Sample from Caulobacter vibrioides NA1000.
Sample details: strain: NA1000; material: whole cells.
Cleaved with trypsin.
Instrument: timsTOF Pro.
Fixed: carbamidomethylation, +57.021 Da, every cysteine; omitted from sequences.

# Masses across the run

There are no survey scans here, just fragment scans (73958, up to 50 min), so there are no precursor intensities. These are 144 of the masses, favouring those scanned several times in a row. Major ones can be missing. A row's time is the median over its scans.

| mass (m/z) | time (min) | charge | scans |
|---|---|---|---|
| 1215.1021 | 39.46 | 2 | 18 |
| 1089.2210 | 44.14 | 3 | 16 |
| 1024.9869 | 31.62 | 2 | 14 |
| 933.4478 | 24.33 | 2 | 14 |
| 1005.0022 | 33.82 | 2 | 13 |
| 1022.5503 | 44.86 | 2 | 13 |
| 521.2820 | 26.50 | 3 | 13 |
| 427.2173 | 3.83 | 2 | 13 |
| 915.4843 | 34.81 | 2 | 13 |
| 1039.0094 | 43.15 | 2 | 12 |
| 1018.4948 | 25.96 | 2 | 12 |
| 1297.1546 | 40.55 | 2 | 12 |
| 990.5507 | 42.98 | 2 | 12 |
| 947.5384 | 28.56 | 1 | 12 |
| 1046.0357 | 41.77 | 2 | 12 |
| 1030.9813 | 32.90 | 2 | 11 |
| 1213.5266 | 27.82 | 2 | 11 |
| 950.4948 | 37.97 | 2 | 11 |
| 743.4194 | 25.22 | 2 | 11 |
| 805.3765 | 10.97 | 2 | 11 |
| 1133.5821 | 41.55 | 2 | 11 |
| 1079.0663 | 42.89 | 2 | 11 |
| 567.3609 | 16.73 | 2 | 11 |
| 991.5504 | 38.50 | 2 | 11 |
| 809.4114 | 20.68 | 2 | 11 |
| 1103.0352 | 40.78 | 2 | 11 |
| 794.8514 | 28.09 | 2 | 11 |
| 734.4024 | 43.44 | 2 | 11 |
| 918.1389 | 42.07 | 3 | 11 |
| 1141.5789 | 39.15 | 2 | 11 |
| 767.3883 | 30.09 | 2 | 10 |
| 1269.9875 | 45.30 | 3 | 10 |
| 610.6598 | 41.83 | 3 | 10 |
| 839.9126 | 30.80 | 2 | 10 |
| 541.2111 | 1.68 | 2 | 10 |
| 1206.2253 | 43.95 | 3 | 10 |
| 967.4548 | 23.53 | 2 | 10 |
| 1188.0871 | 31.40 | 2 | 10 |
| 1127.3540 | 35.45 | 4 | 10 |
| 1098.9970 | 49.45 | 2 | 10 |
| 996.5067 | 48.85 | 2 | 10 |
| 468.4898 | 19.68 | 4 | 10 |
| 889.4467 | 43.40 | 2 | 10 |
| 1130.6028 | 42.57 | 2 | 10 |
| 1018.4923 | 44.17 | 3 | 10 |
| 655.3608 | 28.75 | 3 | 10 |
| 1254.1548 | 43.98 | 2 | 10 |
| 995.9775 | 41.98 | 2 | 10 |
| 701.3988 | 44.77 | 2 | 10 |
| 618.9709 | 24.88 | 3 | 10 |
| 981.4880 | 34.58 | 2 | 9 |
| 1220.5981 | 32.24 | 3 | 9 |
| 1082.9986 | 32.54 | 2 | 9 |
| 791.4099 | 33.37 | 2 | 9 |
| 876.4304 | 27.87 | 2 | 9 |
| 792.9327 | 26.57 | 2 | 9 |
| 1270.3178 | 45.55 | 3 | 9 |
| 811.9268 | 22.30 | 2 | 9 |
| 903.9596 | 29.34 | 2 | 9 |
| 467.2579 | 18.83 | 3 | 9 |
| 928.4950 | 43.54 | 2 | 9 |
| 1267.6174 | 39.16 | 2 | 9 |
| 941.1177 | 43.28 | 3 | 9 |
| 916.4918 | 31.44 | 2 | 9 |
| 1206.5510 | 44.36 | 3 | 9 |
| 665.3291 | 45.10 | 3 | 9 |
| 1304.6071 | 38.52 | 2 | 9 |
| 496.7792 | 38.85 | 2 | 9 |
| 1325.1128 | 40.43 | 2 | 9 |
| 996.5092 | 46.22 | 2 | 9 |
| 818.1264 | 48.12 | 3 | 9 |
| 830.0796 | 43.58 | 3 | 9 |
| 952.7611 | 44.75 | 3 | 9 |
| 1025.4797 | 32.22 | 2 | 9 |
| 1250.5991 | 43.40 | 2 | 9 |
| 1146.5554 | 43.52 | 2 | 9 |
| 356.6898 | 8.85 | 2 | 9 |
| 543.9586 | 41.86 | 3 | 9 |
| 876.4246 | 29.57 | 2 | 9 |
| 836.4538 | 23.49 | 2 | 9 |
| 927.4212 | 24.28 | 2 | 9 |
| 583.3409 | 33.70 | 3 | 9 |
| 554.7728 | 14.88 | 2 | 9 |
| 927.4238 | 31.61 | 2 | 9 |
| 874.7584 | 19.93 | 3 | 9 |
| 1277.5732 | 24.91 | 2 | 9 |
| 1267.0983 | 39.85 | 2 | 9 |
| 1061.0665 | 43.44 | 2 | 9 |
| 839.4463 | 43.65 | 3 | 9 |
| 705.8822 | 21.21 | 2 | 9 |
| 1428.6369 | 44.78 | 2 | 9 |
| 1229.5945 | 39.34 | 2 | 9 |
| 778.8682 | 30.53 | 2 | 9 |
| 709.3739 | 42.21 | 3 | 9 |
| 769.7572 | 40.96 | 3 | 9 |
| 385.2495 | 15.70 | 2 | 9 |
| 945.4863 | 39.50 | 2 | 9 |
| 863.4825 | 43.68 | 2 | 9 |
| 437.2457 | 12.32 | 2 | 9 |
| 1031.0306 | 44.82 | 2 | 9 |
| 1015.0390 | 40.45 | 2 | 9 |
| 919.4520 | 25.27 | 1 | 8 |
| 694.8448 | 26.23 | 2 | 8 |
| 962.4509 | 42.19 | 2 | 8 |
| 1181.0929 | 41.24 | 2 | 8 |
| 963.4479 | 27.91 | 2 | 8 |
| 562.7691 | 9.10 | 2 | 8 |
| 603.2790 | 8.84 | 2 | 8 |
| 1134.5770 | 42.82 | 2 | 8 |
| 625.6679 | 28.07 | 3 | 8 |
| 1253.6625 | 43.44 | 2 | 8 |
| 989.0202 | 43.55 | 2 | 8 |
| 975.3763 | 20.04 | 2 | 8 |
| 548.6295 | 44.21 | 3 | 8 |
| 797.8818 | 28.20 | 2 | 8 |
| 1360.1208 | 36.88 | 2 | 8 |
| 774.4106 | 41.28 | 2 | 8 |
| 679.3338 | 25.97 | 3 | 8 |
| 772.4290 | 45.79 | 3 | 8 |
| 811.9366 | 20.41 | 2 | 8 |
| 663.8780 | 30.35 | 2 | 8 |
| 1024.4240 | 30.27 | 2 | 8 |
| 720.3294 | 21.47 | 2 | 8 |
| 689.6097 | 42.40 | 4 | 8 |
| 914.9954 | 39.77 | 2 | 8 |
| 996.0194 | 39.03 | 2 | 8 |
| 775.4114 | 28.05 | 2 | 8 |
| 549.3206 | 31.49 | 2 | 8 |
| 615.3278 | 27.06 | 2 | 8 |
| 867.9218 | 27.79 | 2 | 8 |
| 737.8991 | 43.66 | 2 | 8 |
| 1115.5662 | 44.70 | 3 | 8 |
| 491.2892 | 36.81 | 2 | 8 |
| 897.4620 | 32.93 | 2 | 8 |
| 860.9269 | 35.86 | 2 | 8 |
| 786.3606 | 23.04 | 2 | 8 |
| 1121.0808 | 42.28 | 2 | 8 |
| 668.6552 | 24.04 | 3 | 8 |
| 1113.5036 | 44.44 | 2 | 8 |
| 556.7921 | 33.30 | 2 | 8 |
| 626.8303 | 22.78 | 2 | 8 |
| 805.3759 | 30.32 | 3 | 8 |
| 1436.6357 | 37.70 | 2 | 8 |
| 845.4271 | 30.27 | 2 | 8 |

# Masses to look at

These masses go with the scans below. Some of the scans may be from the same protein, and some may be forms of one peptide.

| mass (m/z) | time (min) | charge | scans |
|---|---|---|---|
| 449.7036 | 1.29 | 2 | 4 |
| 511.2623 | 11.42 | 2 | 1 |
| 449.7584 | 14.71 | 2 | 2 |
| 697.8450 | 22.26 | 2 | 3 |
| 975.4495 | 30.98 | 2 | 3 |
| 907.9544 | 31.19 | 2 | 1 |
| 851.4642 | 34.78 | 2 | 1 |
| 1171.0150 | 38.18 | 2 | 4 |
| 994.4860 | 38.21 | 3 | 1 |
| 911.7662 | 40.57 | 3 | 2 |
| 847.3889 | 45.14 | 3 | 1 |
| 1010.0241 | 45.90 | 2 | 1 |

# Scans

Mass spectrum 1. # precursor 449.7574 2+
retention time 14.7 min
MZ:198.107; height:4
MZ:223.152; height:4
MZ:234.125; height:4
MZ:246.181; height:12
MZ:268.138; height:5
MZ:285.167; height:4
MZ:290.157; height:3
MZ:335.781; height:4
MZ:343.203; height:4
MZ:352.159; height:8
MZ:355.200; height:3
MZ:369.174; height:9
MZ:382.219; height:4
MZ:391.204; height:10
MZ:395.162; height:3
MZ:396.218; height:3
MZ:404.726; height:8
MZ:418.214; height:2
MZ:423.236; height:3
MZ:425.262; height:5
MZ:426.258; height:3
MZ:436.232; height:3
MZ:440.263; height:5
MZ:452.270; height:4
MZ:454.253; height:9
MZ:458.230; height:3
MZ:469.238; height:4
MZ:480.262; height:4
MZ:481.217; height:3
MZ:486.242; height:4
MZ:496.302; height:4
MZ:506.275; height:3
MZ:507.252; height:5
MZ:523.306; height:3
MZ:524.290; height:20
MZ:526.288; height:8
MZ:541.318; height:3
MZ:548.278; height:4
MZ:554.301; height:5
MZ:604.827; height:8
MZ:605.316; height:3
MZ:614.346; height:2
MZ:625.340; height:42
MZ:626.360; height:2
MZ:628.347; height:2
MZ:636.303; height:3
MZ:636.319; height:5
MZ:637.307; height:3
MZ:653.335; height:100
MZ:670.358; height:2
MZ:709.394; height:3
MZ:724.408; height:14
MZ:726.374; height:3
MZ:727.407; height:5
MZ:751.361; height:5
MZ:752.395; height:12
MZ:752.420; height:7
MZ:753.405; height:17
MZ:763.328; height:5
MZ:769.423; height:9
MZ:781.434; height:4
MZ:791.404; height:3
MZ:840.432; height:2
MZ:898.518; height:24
Candidates, best first: unassigned

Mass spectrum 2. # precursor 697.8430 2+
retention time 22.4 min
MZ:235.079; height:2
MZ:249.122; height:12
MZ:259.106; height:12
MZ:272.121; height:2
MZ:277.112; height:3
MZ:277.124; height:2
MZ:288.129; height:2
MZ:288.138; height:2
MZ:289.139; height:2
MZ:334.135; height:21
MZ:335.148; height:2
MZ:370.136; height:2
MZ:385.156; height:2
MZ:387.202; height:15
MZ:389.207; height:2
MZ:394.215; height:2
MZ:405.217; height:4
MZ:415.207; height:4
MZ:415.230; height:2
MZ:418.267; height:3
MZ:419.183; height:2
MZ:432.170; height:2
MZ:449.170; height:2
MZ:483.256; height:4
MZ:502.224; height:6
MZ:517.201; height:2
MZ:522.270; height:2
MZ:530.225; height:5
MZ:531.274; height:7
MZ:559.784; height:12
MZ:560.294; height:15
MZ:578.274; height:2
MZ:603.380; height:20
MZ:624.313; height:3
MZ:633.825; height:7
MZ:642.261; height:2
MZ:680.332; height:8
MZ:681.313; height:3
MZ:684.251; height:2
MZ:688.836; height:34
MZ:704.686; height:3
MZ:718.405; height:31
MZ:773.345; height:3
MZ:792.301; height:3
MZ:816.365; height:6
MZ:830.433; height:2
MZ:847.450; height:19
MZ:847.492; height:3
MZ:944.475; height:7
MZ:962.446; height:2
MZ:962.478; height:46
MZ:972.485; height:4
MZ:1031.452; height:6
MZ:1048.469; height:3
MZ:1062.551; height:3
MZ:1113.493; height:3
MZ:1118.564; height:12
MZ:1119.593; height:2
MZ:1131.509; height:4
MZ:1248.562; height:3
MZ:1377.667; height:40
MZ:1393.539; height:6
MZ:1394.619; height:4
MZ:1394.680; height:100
Candidates, best first: unknown

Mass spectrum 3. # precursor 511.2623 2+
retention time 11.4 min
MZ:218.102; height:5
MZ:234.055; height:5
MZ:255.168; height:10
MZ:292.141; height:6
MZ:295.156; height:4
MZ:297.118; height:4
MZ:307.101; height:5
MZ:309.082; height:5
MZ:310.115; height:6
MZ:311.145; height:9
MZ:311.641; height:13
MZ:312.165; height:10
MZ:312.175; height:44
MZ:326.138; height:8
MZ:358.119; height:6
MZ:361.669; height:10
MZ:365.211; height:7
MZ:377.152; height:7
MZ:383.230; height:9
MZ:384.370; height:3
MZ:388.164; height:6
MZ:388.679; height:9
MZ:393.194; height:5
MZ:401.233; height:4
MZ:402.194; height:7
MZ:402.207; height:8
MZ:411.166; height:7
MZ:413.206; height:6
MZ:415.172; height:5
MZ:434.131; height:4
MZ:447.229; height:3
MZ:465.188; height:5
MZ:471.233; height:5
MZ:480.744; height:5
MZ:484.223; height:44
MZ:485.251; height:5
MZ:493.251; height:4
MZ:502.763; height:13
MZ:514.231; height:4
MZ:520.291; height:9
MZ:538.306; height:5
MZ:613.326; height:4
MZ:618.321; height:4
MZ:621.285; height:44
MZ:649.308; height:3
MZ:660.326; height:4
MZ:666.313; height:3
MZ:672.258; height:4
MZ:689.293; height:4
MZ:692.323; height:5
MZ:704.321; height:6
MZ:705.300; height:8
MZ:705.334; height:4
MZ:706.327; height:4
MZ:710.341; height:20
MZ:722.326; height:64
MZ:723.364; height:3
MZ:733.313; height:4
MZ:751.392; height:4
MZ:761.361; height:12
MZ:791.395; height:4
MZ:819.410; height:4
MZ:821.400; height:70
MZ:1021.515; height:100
Candidates, best first:
1) TVVTHGDHR: 99%
Fragment annotation:
- y2, 312.175
- y4, 484.223
- y5, 621.285
- y5++, 311.145
- y6, 722.326
- y6++, 361.669
- y7, 821.400
- b4, 401.233
- b5, 538.306
- b7, 710.341
- y2-NH3, 295.156
- y6-H2O, 704.321
- y6-NH3, 705.300
- y7-H2O++, 402.194
- b4-H2O, 383.230
- b5-H2O, 520.291
- b7-H2O, 692.323
- prec, 1021.515
- int HGD, 310.115

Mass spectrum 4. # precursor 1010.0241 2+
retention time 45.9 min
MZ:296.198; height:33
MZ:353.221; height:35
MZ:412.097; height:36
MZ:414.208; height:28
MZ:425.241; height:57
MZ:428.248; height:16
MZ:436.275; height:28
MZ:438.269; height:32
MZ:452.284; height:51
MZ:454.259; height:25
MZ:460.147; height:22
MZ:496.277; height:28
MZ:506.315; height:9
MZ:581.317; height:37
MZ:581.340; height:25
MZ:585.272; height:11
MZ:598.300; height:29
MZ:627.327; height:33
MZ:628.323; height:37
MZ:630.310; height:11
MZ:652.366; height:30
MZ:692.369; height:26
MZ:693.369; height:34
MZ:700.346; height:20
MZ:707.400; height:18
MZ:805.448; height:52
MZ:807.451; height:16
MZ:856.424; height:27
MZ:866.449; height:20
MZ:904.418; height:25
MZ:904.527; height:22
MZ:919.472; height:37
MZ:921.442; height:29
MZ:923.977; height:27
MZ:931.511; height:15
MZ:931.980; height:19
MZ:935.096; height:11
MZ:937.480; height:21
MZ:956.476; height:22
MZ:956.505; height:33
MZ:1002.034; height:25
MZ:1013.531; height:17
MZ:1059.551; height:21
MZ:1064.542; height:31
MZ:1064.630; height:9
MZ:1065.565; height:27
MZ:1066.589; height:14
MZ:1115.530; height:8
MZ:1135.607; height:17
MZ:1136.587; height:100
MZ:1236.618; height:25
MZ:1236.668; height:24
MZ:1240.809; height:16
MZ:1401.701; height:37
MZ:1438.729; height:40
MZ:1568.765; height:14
Candidates, best first:
1) GVPVVEAMTACVLADAFLR: 99%
Fragment annotation:
- y4, 506.315
- y6, 692.369
- y7, 805.448
- y8, 904.527
- y9, 1064.542
- y10, 1135.607
- y11, 1236.618
- y13, 1438.729
- y17++, 931.980
- b4, 353.221
- b5, 452.284
- b6, 581.340
- b7, 652.366
- b11, 1115.530
- b9-H2O, 866.449
- b10-H2O, 937.480
- int VPV, 296.198
- int PVVE, 425.241
- int PVVEA, 496.277

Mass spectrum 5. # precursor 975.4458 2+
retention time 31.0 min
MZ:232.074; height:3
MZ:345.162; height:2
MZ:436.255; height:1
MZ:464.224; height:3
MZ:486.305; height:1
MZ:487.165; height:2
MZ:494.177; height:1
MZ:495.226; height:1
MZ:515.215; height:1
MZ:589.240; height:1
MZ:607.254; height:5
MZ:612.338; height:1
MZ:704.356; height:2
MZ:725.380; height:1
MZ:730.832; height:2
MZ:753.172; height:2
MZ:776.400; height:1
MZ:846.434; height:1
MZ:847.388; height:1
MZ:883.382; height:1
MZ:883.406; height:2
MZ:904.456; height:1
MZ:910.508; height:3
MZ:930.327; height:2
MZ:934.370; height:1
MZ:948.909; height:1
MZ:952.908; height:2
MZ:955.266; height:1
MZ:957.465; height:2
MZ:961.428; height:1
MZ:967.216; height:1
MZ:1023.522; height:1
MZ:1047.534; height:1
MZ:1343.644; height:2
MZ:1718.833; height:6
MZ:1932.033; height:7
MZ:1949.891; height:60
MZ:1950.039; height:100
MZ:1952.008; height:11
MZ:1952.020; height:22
Candidates, best first:
1) ACLFDPAEAEAAQDKEGK: 90%
Fragment annotation:
- y6, 704.356
- y8, 846.434
- y13, 1343.644
- y16, 1718.833
- b2, 232.074
- b3, 345.162
- b5, 607.254
- y9-H2O, 957.465
- b5-H2O, 589.240
- prec, 1949.891

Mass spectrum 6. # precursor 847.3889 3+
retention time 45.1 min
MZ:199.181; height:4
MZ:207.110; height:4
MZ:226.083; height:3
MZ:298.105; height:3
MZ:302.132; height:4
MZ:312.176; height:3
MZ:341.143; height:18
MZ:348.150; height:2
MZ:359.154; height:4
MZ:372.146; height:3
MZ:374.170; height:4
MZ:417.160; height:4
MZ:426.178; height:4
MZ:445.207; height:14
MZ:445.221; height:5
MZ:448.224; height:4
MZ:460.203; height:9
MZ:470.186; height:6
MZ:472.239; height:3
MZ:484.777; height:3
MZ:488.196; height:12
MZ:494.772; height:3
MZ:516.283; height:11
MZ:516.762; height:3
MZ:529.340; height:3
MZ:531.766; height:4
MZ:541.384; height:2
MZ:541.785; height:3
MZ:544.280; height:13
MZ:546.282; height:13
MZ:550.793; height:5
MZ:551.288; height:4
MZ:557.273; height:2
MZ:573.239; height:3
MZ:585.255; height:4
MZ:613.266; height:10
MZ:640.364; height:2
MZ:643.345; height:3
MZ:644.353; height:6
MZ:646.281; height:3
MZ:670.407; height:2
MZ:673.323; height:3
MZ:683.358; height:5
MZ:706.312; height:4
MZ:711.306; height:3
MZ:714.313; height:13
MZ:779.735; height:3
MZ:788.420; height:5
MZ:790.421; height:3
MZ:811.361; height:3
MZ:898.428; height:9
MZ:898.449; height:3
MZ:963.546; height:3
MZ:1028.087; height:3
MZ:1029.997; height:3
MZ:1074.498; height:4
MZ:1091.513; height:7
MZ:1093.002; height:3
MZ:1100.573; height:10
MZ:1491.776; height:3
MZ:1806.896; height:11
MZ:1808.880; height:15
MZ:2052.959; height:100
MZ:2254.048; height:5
Candidates, best first:
1) ADTAEPFEAVVFDSYALTADDHR: 90%
Fragment annotation:
- y2, 312.176
- y5, 613.266
- y6, 714.313
- y8, 898.428
- y18, 2052.959
- y19++, 1091.513
- b4, 359.154
- b5, 488.196
- b6, 585.255
- b4-H2O, 341.143
- b5-H2O, 470.186
- a5, 460.203
- int TAE, 302.132
- int EPF, 374.170
- int DTAE, 417.160
- int AEPF, 445.207
- int PFEAVV, 643.345

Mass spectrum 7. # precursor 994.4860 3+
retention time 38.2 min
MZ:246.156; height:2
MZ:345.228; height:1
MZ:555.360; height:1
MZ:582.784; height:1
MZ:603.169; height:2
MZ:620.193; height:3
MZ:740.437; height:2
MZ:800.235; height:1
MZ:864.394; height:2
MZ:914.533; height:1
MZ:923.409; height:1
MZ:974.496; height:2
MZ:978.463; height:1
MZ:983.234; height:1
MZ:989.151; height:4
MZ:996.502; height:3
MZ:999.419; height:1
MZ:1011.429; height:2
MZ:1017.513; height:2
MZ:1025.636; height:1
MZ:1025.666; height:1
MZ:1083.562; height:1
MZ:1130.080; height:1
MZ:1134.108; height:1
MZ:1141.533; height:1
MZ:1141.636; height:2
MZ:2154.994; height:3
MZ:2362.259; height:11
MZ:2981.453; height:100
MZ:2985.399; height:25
Candidates, best first:
1) M[Oxidation]GDDGQPVFQSNHAGGILGGISSGQPIVAR: 90%
Fragment annotation:
- y2, 246.156
- y3, 345.228
- y5, 555.360
- y7, 740.437
- y12, 1141.636
- y22++, 1083.562
- y24, 2362.259
- b6, 620.193
- b22, 2154.994
- b6-NH3, 603.169
- b24-NH3++, 1141.533
- prec, 2981.453

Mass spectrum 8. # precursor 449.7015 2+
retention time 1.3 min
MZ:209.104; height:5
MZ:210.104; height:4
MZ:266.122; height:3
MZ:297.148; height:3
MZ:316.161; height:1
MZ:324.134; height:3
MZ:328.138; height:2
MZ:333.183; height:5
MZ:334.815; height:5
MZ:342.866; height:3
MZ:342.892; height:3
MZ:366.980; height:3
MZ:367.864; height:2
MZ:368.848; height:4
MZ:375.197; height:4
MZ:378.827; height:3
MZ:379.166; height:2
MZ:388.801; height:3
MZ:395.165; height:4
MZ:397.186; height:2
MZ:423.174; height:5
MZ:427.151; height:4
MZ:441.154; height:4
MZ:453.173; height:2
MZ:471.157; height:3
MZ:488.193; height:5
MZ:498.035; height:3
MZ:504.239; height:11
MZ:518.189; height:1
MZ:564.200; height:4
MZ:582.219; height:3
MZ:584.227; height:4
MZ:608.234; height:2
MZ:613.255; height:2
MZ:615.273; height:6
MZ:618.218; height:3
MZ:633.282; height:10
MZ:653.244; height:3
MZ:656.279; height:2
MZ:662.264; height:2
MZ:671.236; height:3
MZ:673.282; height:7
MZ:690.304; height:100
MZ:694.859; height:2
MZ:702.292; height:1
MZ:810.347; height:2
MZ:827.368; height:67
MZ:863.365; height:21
Candidates, best first:
1) AHDADVDR: 70%
2) something unlisted: 30%
Fragment annotation:
- y4, 504.239
- y6, 690.304
- y7, 827.368
- b2, 209.104
- b3, 324.134
- b4, 395.165
- y6-NH3, 673.282
- y7-NH3, 810.347

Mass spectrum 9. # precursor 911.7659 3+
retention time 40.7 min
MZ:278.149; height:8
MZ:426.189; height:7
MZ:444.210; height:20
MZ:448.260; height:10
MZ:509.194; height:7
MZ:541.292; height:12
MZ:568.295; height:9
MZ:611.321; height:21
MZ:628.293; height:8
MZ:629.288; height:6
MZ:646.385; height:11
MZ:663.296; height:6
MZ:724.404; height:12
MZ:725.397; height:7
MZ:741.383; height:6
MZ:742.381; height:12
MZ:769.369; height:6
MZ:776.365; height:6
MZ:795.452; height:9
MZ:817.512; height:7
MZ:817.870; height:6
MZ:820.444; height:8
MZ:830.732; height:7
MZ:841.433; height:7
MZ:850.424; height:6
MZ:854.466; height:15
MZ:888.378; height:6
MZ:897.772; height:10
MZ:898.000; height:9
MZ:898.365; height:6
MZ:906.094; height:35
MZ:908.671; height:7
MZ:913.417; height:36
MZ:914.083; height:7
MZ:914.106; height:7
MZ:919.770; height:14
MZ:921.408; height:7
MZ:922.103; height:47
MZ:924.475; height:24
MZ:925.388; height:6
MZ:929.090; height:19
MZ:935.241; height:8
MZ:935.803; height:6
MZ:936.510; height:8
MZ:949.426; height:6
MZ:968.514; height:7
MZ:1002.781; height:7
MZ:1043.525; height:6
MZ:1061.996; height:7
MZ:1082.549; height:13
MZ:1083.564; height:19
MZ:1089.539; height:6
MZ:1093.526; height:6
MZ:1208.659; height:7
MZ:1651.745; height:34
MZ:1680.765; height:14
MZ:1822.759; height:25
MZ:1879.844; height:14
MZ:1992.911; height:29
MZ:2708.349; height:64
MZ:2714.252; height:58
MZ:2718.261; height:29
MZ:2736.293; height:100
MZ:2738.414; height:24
Candidates, best first: unknown
A peptide near this m/z would explain some peaks: AEKDPSILNNPQNEEEEALYAVMK, 3+, precursor 911.44. Ions: b4 444.210, y4 448.260, y5 611.321, b6 628.293, y6 724.404, b7 741.383, b8 854.466, b10 1082.549

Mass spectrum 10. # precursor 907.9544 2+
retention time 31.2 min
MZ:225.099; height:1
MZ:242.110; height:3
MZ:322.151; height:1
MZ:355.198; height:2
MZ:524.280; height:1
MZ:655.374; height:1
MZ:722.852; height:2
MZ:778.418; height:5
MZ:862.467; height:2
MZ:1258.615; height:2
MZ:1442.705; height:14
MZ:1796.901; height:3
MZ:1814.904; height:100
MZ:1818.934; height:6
Candidates, best first:
1) TASIPSHEDVYNAIAAR: 60%
2) something unlisted: 40%
Fragment annotation:
- y7, 778.418
- y11, 1258.615
- y13, 1442.705
- b3-H2O, 242.110
- b4-H2O, 355.198
- prec, 1814.904

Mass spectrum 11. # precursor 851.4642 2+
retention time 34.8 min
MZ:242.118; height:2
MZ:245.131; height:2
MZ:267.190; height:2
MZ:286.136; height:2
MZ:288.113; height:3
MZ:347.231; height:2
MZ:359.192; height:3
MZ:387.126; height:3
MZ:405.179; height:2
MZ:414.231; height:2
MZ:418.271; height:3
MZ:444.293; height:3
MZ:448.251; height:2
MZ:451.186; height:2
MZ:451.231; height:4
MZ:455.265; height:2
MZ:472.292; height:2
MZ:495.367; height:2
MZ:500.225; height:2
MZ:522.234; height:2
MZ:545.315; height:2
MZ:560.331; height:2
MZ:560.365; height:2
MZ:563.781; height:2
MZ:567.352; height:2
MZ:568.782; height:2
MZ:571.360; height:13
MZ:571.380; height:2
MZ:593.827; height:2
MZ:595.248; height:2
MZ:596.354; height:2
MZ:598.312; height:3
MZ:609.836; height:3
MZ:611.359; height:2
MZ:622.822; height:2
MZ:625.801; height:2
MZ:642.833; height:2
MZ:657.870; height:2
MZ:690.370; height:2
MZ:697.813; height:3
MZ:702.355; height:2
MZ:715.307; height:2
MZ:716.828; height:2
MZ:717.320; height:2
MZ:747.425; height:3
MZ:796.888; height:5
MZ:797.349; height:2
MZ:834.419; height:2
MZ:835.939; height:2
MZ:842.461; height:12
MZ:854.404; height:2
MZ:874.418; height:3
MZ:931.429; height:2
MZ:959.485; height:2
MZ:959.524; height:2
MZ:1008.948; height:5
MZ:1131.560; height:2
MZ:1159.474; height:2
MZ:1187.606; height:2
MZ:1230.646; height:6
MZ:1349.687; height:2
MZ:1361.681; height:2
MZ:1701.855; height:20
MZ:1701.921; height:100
Candidates, best first:
1) KVLMVGDGLNDAAALSK: 90%
Fragment annotation:
- y3, 347.231
- y4, 418.271
- y6, 560.331
- y10, 959.524
- y12, 1131.560
- y13, 1230.646
- y14, 1361.681
- b4, 472.292
- b5, 571.360
- b13++, 642.833
- b4-NH3, 455.265
- b6-NH3, 611.359
- b9-H2O++, 448.251
- b12-H2O++, 598.312
- prec-H2O++, 842.461
- prec, 1701.921

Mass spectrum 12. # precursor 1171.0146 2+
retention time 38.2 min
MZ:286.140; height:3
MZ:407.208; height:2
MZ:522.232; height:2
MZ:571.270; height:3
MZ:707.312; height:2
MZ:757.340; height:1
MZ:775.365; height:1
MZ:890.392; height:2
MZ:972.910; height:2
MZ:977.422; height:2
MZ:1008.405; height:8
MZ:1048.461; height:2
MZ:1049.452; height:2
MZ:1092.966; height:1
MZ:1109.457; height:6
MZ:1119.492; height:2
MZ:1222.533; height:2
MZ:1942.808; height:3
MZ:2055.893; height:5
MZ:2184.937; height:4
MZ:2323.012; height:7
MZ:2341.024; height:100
Candidates, best first:
1) GVEIGDGFDSAALTGEDNADTMR: 99%
Fragment annotation:
- y3, 407.208
- y4, 522.232
- y6, 707.312
- y9, 1008.405
- y10, 1109.457
- y11, 1222.533
- y19, 1942.808
- y20, 2055.893
- y21, 2184.937
- y21++, 1092.966
- b3, 286.140
- b6, 571.270
- b8, 775.365
- b9, 890.392
- b10, 977.422
- b11, 1048.461
- b12, 1119.492
- b8-H2O, 757.340
- prec, 2341.024

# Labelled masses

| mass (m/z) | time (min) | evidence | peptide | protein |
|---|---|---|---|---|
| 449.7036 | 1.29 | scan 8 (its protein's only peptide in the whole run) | AHDADVDR (uncertain) | Uncharacterized protein (Q9A8V6), if the peptide is right (rests on one peptide) |
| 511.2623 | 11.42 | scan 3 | TVVTHGDHR | aroA |
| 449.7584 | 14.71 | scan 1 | unknown | - |
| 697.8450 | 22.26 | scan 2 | unknown | - |
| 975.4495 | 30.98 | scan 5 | ACLFDPAEAEAAQDKEGK | fixI |
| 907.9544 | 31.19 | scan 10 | TASIPSHEDVYNAIAAR (uncertain) | GntR-family transcriptional regulator (A0A0H3C5M5), if the peptide is right |
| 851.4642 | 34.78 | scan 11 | KVLMVGDGLNDAAALSK | fixI |
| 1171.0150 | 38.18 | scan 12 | GVEIGDGFDSAALTGEDNADTMR | aroC |
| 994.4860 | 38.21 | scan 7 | M[Oxidation]GDDGQPVFQSNHAGGILGGISSGQPIVAR | aroC |
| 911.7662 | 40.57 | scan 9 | unknown | - |
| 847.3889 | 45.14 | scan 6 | ADTAEPFEAVVFDSYALTADDHR | flmD |
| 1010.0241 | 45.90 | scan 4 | GVPVVEAMTACVLADAFLR | aroC |

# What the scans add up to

- Scans 4, 7 and 12: 3 peptides of Chorismate synthase (aroC, B8H3W7). These scans cover residues 247-299 and 338-356 of its 372 residues.
- Scans 5 and 11: 2 peptides of E1-E2 cation pump ATPase fixI (fixI, A0A0H3C6P0). These scans cover residues 88-105 and 611-627 of its 724 residues.